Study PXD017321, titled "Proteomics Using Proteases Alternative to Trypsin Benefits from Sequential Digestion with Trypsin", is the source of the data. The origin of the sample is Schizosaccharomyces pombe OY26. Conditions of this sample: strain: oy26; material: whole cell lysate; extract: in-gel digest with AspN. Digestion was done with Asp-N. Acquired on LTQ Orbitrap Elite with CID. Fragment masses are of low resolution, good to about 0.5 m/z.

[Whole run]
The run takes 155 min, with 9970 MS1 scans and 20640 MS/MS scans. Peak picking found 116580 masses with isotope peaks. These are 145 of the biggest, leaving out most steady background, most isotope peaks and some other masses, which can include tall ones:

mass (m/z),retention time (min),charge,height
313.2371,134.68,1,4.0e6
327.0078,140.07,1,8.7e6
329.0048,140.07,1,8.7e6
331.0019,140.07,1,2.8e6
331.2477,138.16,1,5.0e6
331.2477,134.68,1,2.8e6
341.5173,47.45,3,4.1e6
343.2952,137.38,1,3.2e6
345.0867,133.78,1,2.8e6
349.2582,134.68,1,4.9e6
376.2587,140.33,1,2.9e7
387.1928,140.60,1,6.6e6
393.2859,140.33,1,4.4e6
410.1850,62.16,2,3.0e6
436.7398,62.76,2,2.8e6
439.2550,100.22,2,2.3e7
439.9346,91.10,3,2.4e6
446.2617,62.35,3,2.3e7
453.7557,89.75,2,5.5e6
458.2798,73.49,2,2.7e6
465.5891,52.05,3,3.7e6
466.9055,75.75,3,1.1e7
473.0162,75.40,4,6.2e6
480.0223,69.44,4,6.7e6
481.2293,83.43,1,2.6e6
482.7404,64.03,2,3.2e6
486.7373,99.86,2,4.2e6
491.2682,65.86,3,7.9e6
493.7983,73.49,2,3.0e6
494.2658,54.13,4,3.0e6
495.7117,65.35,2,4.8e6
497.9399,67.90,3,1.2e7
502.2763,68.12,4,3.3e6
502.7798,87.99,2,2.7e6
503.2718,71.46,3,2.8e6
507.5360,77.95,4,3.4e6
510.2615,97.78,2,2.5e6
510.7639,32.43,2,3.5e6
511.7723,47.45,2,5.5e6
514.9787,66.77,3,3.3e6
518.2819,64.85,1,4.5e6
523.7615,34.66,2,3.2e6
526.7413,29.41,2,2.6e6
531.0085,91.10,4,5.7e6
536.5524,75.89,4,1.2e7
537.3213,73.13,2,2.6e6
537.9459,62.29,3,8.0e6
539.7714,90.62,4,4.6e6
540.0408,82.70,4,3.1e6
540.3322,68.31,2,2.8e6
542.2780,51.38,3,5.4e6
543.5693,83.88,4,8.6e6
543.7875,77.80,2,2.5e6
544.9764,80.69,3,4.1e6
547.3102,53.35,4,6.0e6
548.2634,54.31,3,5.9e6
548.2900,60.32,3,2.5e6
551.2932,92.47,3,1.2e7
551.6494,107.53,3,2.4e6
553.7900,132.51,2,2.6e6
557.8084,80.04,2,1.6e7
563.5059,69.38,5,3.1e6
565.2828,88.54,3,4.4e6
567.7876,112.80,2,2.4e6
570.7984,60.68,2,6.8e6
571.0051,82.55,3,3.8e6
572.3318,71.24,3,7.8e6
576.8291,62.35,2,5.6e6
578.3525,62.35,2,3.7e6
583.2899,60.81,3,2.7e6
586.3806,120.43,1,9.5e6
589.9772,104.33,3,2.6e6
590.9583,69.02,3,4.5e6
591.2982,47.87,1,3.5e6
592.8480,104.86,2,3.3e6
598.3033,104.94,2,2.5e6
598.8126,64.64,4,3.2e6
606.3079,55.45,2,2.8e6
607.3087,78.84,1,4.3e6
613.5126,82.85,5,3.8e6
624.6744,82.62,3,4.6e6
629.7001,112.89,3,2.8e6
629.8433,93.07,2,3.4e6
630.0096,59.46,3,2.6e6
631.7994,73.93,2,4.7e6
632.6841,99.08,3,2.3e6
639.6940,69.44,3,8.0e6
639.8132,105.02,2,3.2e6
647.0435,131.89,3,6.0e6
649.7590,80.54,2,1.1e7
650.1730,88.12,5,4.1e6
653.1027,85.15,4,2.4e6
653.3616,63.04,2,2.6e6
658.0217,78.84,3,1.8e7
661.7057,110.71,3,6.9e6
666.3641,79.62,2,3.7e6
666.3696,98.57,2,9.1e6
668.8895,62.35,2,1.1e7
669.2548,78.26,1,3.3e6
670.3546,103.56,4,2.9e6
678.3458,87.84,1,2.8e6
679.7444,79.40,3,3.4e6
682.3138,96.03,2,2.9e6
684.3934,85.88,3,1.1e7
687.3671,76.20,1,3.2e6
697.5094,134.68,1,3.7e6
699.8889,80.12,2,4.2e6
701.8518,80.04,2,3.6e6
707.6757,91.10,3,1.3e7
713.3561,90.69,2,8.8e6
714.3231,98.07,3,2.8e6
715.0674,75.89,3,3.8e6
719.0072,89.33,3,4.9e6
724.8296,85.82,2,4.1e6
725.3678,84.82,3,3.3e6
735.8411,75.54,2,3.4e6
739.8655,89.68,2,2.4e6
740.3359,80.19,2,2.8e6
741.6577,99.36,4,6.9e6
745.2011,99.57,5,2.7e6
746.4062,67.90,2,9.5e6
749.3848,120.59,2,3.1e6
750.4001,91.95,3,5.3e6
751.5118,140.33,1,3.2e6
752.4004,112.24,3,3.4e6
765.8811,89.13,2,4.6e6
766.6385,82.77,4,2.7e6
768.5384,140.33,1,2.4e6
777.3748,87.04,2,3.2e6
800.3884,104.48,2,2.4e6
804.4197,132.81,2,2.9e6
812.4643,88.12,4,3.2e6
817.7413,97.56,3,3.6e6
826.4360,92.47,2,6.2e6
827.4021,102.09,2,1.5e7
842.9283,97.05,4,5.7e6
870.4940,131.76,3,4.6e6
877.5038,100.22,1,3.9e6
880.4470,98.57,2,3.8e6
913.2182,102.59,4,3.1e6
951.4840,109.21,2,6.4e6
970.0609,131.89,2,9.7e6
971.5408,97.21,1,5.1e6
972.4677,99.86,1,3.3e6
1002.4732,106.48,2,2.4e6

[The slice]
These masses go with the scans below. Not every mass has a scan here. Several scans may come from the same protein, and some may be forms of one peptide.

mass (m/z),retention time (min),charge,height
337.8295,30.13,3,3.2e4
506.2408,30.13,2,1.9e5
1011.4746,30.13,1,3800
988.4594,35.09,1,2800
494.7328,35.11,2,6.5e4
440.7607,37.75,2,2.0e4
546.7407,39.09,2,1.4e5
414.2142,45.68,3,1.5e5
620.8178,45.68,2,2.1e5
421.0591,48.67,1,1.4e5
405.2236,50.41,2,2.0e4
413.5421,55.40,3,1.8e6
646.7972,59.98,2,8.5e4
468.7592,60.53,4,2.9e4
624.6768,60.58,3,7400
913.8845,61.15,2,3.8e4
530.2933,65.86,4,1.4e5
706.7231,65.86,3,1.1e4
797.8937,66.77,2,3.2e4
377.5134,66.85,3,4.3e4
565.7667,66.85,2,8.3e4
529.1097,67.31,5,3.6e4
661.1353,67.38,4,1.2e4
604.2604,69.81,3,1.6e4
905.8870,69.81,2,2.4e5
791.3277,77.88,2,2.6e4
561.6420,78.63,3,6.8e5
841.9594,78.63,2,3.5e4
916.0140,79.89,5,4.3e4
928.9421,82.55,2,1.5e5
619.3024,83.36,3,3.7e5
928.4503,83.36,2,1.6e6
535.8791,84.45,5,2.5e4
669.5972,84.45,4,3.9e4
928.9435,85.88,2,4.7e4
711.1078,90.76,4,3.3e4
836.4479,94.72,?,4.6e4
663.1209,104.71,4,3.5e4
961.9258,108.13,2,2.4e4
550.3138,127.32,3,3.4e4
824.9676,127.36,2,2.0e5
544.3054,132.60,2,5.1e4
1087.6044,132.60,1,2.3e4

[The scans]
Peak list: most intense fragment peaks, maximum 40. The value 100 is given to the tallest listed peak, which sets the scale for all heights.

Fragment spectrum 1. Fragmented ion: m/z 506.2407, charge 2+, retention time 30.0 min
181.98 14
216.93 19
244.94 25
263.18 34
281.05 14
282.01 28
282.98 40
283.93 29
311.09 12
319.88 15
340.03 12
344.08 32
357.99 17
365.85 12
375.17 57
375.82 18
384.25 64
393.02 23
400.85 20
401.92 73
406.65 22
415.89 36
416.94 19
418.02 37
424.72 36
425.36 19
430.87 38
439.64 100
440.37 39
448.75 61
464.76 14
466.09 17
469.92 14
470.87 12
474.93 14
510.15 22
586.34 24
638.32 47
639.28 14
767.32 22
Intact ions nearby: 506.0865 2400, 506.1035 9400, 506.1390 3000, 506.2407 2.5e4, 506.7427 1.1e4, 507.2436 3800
Rank 1: DEEKRATY
Confidence: secure, 99%
Ion assignments: y1 181.98 | a2 216.93 | b2 244.94 | y2 282.98 | y5++ 319.88 | y6++ 384.25 | y7++ 448.75 | y4 510.15 | y5 638.32 | y5 13C 639.28 | y6 767.32

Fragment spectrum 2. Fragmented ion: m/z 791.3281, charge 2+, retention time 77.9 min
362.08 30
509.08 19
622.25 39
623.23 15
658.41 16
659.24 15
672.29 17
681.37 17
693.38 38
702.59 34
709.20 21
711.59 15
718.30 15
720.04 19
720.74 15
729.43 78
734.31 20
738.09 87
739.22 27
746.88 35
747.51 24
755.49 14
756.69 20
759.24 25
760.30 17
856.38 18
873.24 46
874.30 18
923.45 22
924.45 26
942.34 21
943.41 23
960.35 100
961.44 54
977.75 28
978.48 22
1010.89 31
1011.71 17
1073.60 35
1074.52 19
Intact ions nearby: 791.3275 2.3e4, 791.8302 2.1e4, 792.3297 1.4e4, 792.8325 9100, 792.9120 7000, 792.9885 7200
Rank 1: DMDFLSNTHEGSSAA
Confidence: secure, 99%
Ion assignments: b3 362.08 | b4 509.08 | b5 622.25 | b5 13C 623.23 | y7 658.41 | a6 681.37 | b6 709.20 | b14++ 746.88 | y8 759.24 | y9-NH3 856.38 | y9 873.24 | y9 13C 874.30 | b8 924.45 | y10-H2O 942.34 | y10-NH3 943.41 | y10 960.35 | y10 13C 961.44 | y11 1073.60 | y11 13C 1074.52

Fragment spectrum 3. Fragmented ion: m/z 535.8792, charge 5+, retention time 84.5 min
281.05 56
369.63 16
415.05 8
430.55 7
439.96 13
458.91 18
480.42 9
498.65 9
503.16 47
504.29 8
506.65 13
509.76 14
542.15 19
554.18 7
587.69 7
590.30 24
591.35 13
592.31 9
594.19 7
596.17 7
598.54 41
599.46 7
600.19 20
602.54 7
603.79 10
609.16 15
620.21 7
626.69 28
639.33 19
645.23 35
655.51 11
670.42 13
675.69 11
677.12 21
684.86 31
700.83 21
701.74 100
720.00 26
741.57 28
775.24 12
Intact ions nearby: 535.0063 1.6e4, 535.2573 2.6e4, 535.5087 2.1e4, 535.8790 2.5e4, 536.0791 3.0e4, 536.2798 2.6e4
Rank 1: DKFKEISRAYEILADEEKRATY
Confidence: probable, 90%
Ion assignments: b8++ 503.16 | b15+++ 594.19 | y10++ 598.54 | y16+++ 639.33

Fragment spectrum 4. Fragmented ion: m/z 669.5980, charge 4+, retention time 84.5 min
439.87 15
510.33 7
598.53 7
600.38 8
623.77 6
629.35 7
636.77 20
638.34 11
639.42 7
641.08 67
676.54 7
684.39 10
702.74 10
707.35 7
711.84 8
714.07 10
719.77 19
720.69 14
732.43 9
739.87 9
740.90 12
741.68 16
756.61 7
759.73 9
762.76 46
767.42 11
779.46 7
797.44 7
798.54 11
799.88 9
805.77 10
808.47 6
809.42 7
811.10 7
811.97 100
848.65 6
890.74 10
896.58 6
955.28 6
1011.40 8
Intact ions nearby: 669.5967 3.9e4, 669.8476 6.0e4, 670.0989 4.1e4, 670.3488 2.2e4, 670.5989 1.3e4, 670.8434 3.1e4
Relative to scan 1, the neutral mass is about 1663.90 Da heavier. Shared peaks include scan 1's y4, y5 and y6.
Rank 1: DKFKEISRAYEILADEEKRATY
Confidence: secure, 99%
Ion assignments: y4 510.33 | y10++ 598.53 | y5 638.34 | b11++ 684.39 | y12++ or y18+++ 719.77 | b12++ 740.90 | y19+++ 762.76 | y6 767.42 | b13++ 797.44 | b20+++ 798.54 | b15++ 890.74 | y7 896.58 | b16++ 955.28 | y8 1011.40

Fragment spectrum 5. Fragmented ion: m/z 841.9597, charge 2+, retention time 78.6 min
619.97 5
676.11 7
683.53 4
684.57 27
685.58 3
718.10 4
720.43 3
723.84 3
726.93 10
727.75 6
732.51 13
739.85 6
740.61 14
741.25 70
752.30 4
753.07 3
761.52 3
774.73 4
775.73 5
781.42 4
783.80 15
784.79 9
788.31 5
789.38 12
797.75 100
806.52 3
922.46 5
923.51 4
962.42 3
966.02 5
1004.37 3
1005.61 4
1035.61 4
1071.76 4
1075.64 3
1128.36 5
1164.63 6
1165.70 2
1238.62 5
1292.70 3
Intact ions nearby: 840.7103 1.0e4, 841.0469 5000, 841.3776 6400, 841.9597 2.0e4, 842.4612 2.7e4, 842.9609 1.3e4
Relative to scan 4, this peptide measures about 992.46 Da lighter. The peaks in common include scan 4's b11++, b12++ and b13++.
Rank 1: DKFKEISRAYEILA
Confidence: secure, 99%
Ion assignments: b11++ 684.57 | y12++ 720.43 | b12++ 741.25 | b6 761.52 | b13++ 797.75 | y8 922.46 | y9 1035.61 | b9 1075.64 | y10 1164.63 | y10 13C 1165.70 | b10 1238.62 | y11 1292.70

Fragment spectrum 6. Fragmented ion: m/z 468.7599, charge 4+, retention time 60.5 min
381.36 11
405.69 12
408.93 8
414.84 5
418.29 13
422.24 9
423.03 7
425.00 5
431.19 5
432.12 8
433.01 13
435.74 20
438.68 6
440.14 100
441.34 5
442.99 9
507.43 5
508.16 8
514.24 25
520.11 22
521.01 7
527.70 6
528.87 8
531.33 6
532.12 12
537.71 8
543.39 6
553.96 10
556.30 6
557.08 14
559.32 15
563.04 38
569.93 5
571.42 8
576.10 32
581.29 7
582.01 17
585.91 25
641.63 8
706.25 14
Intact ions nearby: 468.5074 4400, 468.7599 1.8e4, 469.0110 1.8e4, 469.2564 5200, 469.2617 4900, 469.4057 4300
Rank 1: DAKEVDRELLASRLKE
Confidence: probable, 90%
Ion assignments: b9++ 528.87 | b5 543.39 | y14+++ 563.04

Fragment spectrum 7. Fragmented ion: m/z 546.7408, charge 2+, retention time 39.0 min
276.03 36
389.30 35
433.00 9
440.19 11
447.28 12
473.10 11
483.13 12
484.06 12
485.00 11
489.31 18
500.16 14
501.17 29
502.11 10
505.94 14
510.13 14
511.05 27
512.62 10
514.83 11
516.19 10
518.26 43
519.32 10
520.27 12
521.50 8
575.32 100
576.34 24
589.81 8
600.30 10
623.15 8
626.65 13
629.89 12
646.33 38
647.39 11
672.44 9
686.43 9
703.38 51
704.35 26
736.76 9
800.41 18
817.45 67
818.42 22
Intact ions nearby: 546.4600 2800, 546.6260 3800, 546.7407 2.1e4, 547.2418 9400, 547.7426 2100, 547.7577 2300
Rank 1: DC[+57.0215]NGAGETIR
Confidence: secure, 99%
Ion assignments: b2 276.03 | y3 389.30 | b4 447.28 | y9++ 489.31 | b5-H2O 500.16 | b5-NH3 or y4-NH3 501.17 | y4 or b5 518.26 | y5 575.32 | y5 13C 576.34 | y6 646.33 | y6 13C 647.39 | y7-NH3 or b7-H2O 686.43 | y7 703.38 | y8-NH3 800.41 | y8 817.45 | y8 13C 818.42

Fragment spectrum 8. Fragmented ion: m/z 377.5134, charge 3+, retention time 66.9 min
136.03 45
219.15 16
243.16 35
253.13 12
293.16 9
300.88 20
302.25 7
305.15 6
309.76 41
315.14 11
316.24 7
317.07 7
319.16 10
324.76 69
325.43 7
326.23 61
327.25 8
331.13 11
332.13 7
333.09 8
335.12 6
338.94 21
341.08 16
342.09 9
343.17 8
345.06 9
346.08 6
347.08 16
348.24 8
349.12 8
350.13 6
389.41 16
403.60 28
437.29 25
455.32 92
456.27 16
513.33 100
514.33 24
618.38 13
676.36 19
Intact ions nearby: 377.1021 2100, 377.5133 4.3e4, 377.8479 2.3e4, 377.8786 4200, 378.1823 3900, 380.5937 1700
Rank 1: DHLFYEAHV
Confidence: secure, 99%
Ion assignments: Y immonium 136.03 | y4-H2O++ 219.15 | b2 253.13 | y5-H2O++ 300.88 | y5++ 309.76 | y3 326.23 | b6++ 403.60 | y4-H2O 437.29 | y4 455.32 | y4 13C 456.27 | b4 513.33 | b4 13C 514.33 | y5 618.38 | b5 676.36

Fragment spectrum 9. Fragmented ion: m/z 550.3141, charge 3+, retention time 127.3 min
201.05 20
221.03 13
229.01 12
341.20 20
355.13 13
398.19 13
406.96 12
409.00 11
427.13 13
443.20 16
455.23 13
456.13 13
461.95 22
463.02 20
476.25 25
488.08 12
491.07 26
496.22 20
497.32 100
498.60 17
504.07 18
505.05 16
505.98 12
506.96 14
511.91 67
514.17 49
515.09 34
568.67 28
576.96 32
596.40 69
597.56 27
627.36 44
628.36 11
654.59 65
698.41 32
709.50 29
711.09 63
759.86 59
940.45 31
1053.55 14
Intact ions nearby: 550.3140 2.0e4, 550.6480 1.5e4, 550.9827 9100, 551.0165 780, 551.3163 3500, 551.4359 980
Rank 1: DLLTALAGGQIVVEHL
Confidence: secure, 99%
Ion assignments: a2 201.05 | b2 229.01 | y6++ 355.13 | y3 398.19 | b9++ 406.96 | b4 443.20 | b10-H2O++ 461.95 | y9++ 476.25 | b5-H2O 496.22 | y4 497.32 | y10++ 511.91 | b5 514.17 | y11++ 568.67 | b12++ 576.96 | y5 596.40 | y5 13C 597.56 | b6 627.36 | b6 13C 628.36 | y13++ 654.59 | b7 698.41 | y6 709.50 | y14++ 711.09 | b15++ 759.86 | b10 940.45 | b11 1053.55

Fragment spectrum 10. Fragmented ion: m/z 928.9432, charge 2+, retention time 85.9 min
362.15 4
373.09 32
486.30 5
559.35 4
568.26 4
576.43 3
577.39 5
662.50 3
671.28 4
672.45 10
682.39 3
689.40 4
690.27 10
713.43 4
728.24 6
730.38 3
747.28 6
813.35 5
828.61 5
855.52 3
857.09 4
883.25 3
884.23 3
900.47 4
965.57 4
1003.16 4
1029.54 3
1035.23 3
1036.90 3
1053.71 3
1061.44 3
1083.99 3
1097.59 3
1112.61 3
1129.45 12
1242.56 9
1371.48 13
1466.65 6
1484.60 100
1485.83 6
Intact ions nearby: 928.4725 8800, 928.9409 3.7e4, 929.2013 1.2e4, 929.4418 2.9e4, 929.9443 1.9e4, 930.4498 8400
Rank 1: DVQKEIDN[+0.9840]GEIEIPQE
Confidence: probable, 95%
Ion assignments: y3 373.09 | y4 486.30 | b6 713.43 | y6 728.24 | y9 1029.54 | b10 1129.45 | b11 1242.56 | b12 1371.48 | b13-H2O 1466.65 | b13 1484.60

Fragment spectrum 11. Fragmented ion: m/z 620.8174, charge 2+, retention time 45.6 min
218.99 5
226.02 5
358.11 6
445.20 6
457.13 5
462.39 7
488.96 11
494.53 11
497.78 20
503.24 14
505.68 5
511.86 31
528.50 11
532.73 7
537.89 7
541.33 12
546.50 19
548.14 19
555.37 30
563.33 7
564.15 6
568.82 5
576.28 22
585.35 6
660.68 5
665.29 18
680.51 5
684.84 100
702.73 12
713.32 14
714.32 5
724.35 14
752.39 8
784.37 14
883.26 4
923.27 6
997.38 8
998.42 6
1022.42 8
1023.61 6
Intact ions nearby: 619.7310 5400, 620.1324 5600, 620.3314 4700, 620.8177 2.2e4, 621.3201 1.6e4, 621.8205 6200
Rank 1: DKNVAHSGNVSL
Confidence: secure, 99%
Ion assignments: y2 218.99 | b2-H2O 226.02 | b3 358.11 | b4 457.13 | b10++ 511.86 | b11++ 555.37 | y11++ 563.33 | y6 576.28 | b6 665.29 | y7 713.32 | y7 13C 714.32 | a7 724.35 | b7 752.39 | y8 784.37 | b9 923.27 | y10 997.38 | y10 13C 998.42 | b10 1022.42 | b10 13C 1023.61

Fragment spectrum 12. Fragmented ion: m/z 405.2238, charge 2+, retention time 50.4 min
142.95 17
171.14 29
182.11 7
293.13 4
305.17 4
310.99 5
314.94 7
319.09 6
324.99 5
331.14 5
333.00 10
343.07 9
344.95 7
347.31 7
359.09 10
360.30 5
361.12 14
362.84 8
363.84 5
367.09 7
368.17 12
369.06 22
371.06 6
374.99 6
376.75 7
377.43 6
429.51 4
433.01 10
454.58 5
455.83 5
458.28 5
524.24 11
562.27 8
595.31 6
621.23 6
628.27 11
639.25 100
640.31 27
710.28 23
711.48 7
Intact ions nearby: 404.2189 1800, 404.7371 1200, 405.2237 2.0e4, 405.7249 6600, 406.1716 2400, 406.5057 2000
Rank 1: VADTKLY
Confidence: secure, 99%
Ion assignments: a2 142.95 | b2 171.14 | y1 182.11 | a4 359.09 | b4-H2O 369.06 | y4 524.24 | y5-H2O 621.23 | b6 628.27 | y5 639.25 | y5 13C 640.31 | y6 710.28

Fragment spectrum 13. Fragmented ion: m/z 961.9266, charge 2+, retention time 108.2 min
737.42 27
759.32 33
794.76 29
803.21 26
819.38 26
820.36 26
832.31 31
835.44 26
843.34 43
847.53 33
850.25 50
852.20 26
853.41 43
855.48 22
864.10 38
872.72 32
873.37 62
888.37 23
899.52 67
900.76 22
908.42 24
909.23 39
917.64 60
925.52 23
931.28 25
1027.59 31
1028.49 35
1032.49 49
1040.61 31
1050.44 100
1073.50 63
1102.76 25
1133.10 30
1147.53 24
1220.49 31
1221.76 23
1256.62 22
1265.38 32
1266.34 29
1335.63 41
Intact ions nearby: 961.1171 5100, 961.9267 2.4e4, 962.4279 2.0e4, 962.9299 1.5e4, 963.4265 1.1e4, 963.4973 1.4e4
Compared with scan 2, the neutral mass is about 341.20 Da heavier. Shared peaks include scan 2's y8, y9 and y11. Shifted by that mass: scan 2's b4 to 850.25 (b7 here), b6 to 1050.44 (b9 here).
Rank 1: DILDMDFLSNTHEGSSAA
Confidence: secure, 98%
Ion assignments: y8 759.32 | b7-H2O 832.31 | b7 850.25 | y9 873.37 | b9-H2O 1032.49 | b9 1050.44 | y11 1073.50 | b10-NH3 1147.53 | y12 1220.49 | y13 1335.63

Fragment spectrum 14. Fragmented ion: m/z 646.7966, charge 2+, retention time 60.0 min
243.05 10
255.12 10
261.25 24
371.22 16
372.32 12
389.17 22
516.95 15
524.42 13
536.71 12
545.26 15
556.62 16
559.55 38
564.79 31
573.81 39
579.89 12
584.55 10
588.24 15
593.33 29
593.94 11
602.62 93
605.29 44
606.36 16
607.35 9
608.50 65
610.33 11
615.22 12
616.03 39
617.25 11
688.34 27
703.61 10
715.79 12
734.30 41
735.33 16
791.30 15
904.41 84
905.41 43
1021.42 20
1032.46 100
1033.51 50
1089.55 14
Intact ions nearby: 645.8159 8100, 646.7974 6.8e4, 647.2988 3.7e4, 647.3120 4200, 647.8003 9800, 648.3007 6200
Rank 1: DRFGEEGLQGGGA
Confidence: secure, 99%
Ion assignments: y4-H2O 243.05 | b2-NH3 255.12 | y4 261.25 | y5-H2O 371.22 | y5 389.17 | b9++ 516.95 | b10++ 545.26 | b11++ 573.81 | b5-NH3 588.24 | b5 605.29 | b5 13C 606.36 | y8 688.34 | b6 734.30 | b6 13C 735.33 | b7 791.30 | b8 904.41 | b8 13C 905.41 | y11 1021.42 | b9 1032.46 | b9 13C 1033.51 | b10 1089.55

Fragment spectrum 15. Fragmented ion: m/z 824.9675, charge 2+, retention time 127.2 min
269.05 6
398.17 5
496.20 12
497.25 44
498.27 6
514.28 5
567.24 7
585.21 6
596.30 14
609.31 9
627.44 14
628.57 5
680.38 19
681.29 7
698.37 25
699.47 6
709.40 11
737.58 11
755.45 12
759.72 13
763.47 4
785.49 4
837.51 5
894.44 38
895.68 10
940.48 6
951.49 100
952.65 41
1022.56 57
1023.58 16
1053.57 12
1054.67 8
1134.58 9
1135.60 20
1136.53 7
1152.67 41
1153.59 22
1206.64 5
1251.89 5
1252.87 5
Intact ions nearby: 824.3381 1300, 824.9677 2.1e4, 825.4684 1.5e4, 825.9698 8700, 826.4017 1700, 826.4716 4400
Same neutral mass as scan 9, in a different charge state and at about the same time. The peaks in common include that scan's b6, b7, b10, b11, y3, y4, y5 and y6.
Rank 1: DLLTALAGGQIVVEHL
Confidence: secure, 99%
Ion assignments: y2 269.05 | y3 398.17 | b5-H2O 496.20 | y4 497.25 | y4 13C 498.27 | b5 514.28 | y5 596.30 | b6-H2O 609.31 | b6 627.44 | b6 13C 628.57 | b7-H2O 680.38 | b7-H2O 13C 681.29 | b7 698.37 | b7 13C 699.47 | y6 709.40 | b8 755.45 | y7 837.51 | y8 894.44 | b10 940.48 | y9 951.49 | y9 13C 952.65 | y10 1022.56 | y10 13C 1023.58 | b11 1053.57 | b11 13C 1054.67 | b12-H2O 1134.58 | y11 1135.60 | y11 13C 1136.53 | b12 1152.67 | b12 13C 1153.59 | y12 1206.64 | b13 1251.89 | b13 13C 1252.87

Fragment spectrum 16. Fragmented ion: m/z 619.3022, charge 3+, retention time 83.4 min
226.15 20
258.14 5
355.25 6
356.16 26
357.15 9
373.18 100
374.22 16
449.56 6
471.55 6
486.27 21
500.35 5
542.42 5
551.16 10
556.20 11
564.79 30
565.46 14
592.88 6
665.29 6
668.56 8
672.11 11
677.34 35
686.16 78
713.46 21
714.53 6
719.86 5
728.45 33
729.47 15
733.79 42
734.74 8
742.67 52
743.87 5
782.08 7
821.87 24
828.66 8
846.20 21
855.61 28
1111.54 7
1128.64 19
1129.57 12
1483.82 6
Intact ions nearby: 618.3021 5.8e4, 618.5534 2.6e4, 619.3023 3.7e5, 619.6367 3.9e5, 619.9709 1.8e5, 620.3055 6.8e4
Compared with scan 10, this peptide measures about 0.99 Da lighter. Recurring here: scan 10's b6, y3, y4 and y6.
Rank 1: DVQKEIDNGEIEIPQE
Confidence: secure, 99%
Ion assignments: y2-H2O 258.14 | y3-H2O 355.25 | y3-NH3 356.16 | y3-NH3 13C 357.15 | y3 373.18 | y3 13C 374.22 | y4 486.27 | b9++ 500.35 | b10-H2O++ or b10-NH3++ 556.20 | b10++ 564.79 | b12++ 686.16 | b6 713.46 | b6 13C 714.53 | y6 728.45 | y6 13C 729.47 | b13-H2O++ or b13-NH3++ 733.79 | b13++ 742.67 | b14-H2O++ 782.08 | y14++ 821.87 | b7 828.66 | b15-H2O++ 846.20 | b10-NH3 1111.54 | b10 1128.64 | b10 13C 1129.57 | b13 1483.82

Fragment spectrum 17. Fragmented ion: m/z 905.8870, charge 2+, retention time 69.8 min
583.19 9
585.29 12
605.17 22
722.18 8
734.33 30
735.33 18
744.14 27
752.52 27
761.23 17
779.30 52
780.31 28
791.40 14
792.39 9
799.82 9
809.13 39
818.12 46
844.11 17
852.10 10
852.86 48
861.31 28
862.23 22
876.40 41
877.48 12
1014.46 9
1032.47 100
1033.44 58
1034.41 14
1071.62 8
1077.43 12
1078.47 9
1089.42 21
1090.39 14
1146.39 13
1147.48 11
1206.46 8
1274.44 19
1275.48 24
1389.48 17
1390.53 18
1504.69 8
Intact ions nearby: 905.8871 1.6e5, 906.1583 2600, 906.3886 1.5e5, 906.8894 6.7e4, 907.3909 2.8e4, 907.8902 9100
Relative to scan 14, the neutral mass is about 518.18 Da heavier. Shared peaks include that scan's b5, b6, b7, b9 and b10. Shifted by that mass: scan 14's y4 to 779.30 (y10 here), y8 to 1206.46 (y14 here).
Rank 1: DRFGEEGLQGGGADGGMSA
Confidence: secure, 99%
Ion assignments: b5 605.17 | y9 722.18 | b6 734.33 | b6 13C 735.33 | b16++ 752.52 | y10-H2O 761.23 | y10 779.30 | y10 13C 780.31 | b7 791.40 | b7 13C 792.39 | b17++ 818.12 | b18++ 861.31 | a8 876.40 | b9-H2O 1014.46 | b9 1032.47 | b9 13C 1033.44 | y13 1077.43 | y13 13C 1078.47 | b10 1089.42 | b10 13C 1090.39 | b11 1146.39 | b11 13C 1147.48 | y14 1206.46 | b13 1274.44 | b14 1389.48 | b14 13C 1390.53

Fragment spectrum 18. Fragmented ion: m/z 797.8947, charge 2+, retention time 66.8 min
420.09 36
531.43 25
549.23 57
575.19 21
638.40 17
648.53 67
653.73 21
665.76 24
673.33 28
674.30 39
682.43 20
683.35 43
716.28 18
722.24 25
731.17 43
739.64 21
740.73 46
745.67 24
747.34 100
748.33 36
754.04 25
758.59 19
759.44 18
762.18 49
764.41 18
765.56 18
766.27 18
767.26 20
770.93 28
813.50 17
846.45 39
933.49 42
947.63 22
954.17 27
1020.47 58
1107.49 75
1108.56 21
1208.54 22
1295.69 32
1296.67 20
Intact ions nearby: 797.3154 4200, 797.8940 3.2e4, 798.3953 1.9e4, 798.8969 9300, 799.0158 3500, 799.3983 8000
Rank 1: DLASTSSSVVVESGEK
Confidence: secure, 99%
Ion assignments: y4 420.09 | y5 549.23 | b6 575.19 | y13++ 648.53 | y15++ 740.73 | y7 747.34 | y7 13C 748.33 | y8 846.45 | y9 933.49 | y10 1020.47 | y11 1107.49 | y11 13C 1108.56 | y12 1208.54 | y13 1295.69 | y13 13C 1296.67

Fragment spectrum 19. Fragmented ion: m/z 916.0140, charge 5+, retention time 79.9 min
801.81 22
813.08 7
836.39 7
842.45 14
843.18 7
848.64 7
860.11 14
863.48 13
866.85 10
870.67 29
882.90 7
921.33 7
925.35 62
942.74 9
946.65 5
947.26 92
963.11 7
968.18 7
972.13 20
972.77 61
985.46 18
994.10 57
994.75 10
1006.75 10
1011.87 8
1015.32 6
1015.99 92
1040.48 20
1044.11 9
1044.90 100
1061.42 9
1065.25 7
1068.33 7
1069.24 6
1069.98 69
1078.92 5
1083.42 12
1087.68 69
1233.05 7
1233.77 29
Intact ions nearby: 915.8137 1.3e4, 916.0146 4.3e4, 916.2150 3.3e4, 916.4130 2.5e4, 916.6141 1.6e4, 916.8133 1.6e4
Rank 1: no confident match

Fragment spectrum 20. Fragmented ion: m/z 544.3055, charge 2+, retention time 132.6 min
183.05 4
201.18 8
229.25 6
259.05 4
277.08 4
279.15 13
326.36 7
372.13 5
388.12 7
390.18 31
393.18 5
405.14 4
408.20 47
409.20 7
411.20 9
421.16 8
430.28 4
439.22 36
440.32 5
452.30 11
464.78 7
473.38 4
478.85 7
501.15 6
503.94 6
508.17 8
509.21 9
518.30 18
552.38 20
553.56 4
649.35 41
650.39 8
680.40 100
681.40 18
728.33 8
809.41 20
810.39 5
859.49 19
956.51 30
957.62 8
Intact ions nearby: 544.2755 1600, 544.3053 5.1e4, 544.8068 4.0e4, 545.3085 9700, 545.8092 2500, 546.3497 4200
Rank 1: DLPILQEFL
Confidence: secure, 99%
Ion assignments: a2 201.18 | b2 229.25 | y2 279.15 | y3-H2O 390.18 | y3 408.20 | y3 13C 409.20 | a4 411.20 | b4-H2O 421.16 | b4 439.22 | b4 13C 440.32 | y4-H2O 518.30 | b5 552.38 | b5 13C 553.56 | y5 649.35 | y5 13C 650.39 | b6 680.40 | b6 13C 681.40 | b7 809.41 | b7 13C 810.39 | y7 859.49 | b8 956.51 | b8 13C 957.62

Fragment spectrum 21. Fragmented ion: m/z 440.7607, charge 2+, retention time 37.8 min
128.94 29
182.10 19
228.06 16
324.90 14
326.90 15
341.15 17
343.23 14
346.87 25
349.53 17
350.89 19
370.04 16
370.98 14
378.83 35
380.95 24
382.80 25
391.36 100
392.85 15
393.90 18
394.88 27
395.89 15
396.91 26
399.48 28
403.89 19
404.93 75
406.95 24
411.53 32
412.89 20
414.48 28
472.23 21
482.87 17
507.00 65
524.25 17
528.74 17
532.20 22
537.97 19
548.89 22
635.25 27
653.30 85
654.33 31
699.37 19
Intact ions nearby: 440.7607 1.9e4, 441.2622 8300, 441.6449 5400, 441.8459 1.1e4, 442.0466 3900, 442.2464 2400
Rank 1: VKETKLY
Confidence: probable, 95%
Ion assignments: y1 182.10 | b2 228.06 | y6++ 391.36 | y4 524.25 | y5 653.30 | y5 13C 654.33 | b6 699.37

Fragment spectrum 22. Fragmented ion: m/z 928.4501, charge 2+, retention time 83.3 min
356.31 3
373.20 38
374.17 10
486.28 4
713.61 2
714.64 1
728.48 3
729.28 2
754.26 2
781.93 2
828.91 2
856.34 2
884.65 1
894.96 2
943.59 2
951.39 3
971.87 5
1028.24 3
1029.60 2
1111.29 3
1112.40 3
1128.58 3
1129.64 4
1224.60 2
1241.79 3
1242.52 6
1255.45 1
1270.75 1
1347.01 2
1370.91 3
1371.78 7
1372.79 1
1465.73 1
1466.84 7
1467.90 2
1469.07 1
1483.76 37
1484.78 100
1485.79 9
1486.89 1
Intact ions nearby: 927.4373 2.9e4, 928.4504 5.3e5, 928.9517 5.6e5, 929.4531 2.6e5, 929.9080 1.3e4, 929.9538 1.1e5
Same neutral mass as scan 16, at another charge and at about the same time. The peaks in common include scan 16's b10, b13, y3, y4 and y6.
Rank 1: DVQKEIDNGEIEIPQE
Confidence: probable, 90%
Ion assignments: y3-NH3 356.31 | y3 373.20 | y3 13C 374.17 | y4 486.28 | y6 728.48 | b10 1128.58 | b11-NH3 1224.60 | b11 1241.79 | b13-H2O 1465.73 | b13-NH3 1466.84 | b13-NH3 13C 1467.90 | b13 1483.76

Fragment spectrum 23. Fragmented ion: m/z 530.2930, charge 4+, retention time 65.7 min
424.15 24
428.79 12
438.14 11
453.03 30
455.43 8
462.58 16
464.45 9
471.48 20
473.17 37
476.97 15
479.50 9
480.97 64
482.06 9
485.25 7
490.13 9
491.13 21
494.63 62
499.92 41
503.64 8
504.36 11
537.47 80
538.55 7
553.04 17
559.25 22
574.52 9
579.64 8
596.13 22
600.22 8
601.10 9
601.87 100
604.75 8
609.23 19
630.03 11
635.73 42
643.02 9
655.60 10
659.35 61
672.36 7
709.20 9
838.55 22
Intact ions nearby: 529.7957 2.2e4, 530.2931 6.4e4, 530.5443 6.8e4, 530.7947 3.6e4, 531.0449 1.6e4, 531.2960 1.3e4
Rank 1: [+42.0106]-TATKEESQKLLTSLRSQR
Confidence: secure, 99%
Ion assignments: y12+++ 473.17 | y8++ 480.97 | y9++ 537.47 | y14+++ 559.25 | b10++ 579.64 | y16+++ 635.73 | y5 659.35 | y12++ 709.20

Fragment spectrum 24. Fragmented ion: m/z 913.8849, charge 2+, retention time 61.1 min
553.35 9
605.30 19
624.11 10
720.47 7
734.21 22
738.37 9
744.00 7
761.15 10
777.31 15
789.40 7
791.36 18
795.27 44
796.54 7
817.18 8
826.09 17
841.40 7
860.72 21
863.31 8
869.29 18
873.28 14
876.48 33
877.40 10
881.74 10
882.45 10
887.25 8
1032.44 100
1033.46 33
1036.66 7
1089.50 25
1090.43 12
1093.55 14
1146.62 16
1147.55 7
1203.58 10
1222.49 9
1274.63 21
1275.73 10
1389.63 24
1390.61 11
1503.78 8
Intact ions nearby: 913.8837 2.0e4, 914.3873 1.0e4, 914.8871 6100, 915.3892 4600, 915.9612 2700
Compared with scan 17, the neutral mass is about 16.00 Da heavier. Recurring here: scan 17's b5, b6, b7, b9, b10, b11, b13 and b14. Moved by the same mass, divided by the ion's charge: scan 17's b17++ to 826.09, y9 to 738.37, y10 to 795.27, y13 to 1093.55, y14 to 1222.49.
Rank 1: DRFGEEGLQGGGADGGM[+15.9949]SA
Confidence: secure, 99%
Ion assignments: y6 553.35 | b5 605.30 | y7 624.11 | y9-H2O 720.47 | b6 734.21 | y9 738.37 | y10-H2O 777.31 | b7 791.36 | y10 795.27 | b17++ 826.09 | a8 876.48 | b9 1032.44 | b9 13C 1033.46 | y12 1036.66 | b10 1089.50 | b10 13C 1090.43 | y13 1093.55 | b11 1146.62 | b11 13C 1147.55 | b12 1203.58 | y14 1222.49 | b13 1274.63 | b13 13C 1275.73 | b14 1389.63 | b16 1503.78

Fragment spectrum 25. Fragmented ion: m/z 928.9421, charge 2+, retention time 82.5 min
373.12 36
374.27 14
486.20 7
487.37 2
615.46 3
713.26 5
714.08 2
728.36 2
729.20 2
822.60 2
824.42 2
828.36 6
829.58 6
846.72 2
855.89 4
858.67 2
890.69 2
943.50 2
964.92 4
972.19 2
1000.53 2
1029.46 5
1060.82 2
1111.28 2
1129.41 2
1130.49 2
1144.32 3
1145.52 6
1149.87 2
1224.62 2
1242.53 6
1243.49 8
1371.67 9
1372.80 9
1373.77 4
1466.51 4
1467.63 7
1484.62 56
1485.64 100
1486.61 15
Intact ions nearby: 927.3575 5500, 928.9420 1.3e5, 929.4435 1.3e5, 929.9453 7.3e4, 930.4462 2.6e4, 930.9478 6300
Same precursor as scan 10, but 3 min earlier. Recurring here: scan 10's b10, b11, b12, b13, y3, y4, y6 and y9.
Rank 1: DVQKEIDN[+0.9840]GEIEIPQE
Confidence: secure, 98%
Ion assignments: y3 373.12 | y4 486.20 | y4 13C 487.37 | b6 713.26 | b6 13C 714.08 | y6 728.36 | b7 828.36 | b8 943.50 | y9 1029.46 | b10 1129.41 | b10 13C 1130.49 | y10 1144.32 | b11-H2O 1224.62 | b11 1242.53 | b12 1371.67 | b13-H2O 1466.51 | b13-NH3 1467.63 | b13 1484.62

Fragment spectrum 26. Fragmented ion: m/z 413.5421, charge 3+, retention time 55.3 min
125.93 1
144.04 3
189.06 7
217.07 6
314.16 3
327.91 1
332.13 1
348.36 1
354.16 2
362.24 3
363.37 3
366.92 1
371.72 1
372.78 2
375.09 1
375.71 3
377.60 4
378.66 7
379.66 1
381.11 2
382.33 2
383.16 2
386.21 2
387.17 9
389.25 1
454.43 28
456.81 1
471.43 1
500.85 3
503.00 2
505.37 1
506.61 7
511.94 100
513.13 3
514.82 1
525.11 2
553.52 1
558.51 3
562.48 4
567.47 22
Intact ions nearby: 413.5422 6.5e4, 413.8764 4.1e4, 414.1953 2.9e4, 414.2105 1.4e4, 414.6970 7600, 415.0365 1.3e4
Rank 1: no confident match

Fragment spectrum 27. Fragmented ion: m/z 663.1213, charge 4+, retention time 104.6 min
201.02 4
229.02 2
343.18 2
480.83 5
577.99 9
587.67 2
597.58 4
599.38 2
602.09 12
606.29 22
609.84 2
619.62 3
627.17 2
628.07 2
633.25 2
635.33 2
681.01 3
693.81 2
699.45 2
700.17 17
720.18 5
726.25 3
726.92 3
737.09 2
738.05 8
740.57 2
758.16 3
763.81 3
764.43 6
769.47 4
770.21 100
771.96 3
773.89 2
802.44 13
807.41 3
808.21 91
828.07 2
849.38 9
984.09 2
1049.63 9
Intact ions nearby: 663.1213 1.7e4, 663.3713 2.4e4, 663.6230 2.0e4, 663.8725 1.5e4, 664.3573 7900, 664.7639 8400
Rank 1: DINPIGGISKTDLKSFLRYAKEAL
Confidence: probable, 90%
Ion assignments: a2 201.02 | b2 229.02 | b3 343.18 | b12++ 606.29 | y18+++ 681.01 | y19+++ 700.17 | y12++ 720.18 | b14++ 726.92 | b15++ or y21+++ 770.21 | y22+++ 808.21 | y14++ 828.07 | b9-H2O 849.38

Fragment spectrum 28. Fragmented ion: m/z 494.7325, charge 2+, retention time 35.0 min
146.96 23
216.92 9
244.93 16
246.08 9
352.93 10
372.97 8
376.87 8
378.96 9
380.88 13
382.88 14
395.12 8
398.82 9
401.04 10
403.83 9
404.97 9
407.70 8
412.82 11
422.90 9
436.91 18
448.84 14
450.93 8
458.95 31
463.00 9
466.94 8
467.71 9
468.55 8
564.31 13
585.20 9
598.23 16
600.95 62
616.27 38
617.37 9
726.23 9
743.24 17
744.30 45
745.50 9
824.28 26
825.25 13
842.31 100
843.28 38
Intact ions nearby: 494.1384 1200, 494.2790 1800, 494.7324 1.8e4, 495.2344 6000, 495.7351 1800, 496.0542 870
Rank 1: DEKPDGTVQ
Confidence: secure, 99%
Ion assignments: y1 146.96 | a2 216.92 | b2 244.93 | y2 246.08 | b5 585.20 | y6-H2O 598.23 | y6 616.27 | y6 13C 617.37 | b7-NH3 726.23 | b7 743.24 | y7 744.30 | y7 13C 745.50 | b8-H2O 824.28 | b8 842.31 | b8 13C 843.28

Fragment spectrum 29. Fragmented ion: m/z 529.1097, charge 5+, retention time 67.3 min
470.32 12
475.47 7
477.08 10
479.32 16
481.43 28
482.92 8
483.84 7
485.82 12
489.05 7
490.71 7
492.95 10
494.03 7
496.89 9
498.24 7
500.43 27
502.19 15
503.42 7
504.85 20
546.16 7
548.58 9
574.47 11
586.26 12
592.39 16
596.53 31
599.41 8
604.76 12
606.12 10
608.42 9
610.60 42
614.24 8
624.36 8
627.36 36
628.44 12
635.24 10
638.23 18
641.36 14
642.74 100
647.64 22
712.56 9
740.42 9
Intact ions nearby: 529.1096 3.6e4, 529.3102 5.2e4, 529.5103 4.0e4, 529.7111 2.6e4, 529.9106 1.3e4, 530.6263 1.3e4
Rank 1: DRILEIKVKPGWKAGTKIKFAGEG
Confidence: probable, 90%
Ion assignments: b4 498.24 | b9++ 548.58 | y6 608.42 | b5 627.36 | b5 13C 628.44 | b6 740.42

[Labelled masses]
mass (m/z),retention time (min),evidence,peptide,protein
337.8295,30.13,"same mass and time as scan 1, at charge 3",DEEKRATY,mas5
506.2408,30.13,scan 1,DEEKRATY,mas5
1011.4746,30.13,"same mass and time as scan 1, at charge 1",DEEKRATY,mas5
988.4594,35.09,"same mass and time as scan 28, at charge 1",DEKPDGTVQ,psi1
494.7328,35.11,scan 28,DEKPDGTVQ,psi1
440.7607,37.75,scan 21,VKETKLY,mas5
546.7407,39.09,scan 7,DC[+57.0215]NGAGETIR,mas5
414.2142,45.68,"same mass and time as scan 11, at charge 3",DKNVAHSGNVSL,rpl1201
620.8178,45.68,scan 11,DKNVAHSGNVSL,rpl1201
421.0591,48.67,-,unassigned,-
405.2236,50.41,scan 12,VADTKLY,psi1
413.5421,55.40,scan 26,unassigned,-
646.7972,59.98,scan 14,DRFGEEGLQGGGA,mas5
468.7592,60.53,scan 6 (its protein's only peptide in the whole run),DAKEVDRELLASRLKE,SPAC2E1P5.05 (rests on one peptide)
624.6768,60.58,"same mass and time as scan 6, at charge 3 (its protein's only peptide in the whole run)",DAKEVDRELLASRLKE,SPAC2E1P5.05 (rests on one peptide)
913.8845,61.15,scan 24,DRFGEEGLQGGGADGGM[+15.9949]SA,mas5
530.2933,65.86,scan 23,[+42.0106]-TATKEESQKLLTSLRSQR,glo3
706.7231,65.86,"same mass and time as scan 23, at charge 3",[+42.0106]-TATKEESQKLLTSLRSQR,glo3
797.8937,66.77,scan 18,DLASTSSSVVVESGEK,glo3
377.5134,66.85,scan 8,DHLFYEAHV,mas5
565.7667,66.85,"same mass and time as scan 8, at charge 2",DHLFYEAHV,mas5
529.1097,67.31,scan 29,DRILEIKVKPGWKAGTKIKFAGEG,psi1
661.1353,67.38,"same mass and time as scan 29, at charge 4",DRILEIKVKPGWKAGTKIKFAGEG,psi1
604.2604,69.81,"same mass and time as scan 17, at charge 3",DRFGEEGLQGGGADGGMSA,mas5
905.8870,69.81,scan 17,DRFGEEGLQGGGADGGMSA,mas5
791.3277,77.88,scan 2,DMDFLSNTHEGSSAA,glo3
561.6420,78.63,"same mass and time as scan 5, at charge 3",DKFKEISRAYEILA,mas5
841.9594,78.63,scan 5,DKFKEISRAYEILA,mas5
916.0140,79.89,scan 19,unassigned,-
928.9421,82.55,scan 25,DVQKEIDN[+0.9840]GEIEIPQE,rpl1201
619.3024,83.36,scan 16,DVQKEIDNGEIEIPQE,rpl1201
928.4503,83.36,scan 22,DVQKEIDNGEIEIPQE,rpl1201
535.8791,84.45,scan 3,DKFKEISRAYEILADEEKRATY,mas5
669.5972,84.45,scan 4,DKFKEISRAYEILADEEKRATY,mas5
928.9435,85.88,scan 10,DVQKEIDN[+0.9840]GEIEIPQE,rpl1201
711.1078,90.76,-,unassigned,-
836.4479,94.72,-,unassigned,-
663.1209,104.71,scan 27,DINPIGGISKTDLKSFLRYAKEAL,SPCC553.02
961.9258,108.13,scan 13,DILDMDFLSNTHEGSSAA,glo3
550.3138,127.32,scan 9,DLLTALAGGQIVVEHL,mas5
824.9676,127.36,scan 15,DLLTALAGGQIVVEHL,mas5
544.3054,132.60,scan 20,DLPILQEFL,SPCC553.02
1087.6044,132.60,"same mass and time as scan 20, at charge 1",DLPILQEFL,SPCC553.02

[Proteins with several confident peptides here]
- Scans 1, 3, 4, 5, 7, 8, 9, 14, 15, 17, 21 and 24: 9 peptides of Mitochondrial protein import protein mas5 (mas5, O74752). These scans cover residues 2-8, 43-83, 181-190 and 258-282 of its 407 residues.
- Scans 2, 13, 18 and 23: 4 peptides of ADP-ribosylation factor GTPase-activating protein glo3 (glo3, Q10367). These scans cover residues 2-19, 132-149 and 179-194 of its 483 residues.
- Scans 10, 11, 16, 22 and 25: 2 peptides of Large ribosomal subunit protein uL11A (rpl1201, P0CT83). These scans cover residues 95-106 and 150-165 of its 165 residues.
- Scans 12, 28 and 29: 3 peptides of Protein psi1 (psi1, Q09912). These scans cover residues 2-8 and 243-275 of its 379 residues.
- Scans 20 and 27: 2 peptides of Putative glutamine-dependent NAD(+) synthetase (SPCC553.02, O74940). These scans cover residues 537-569 of its 700 residues.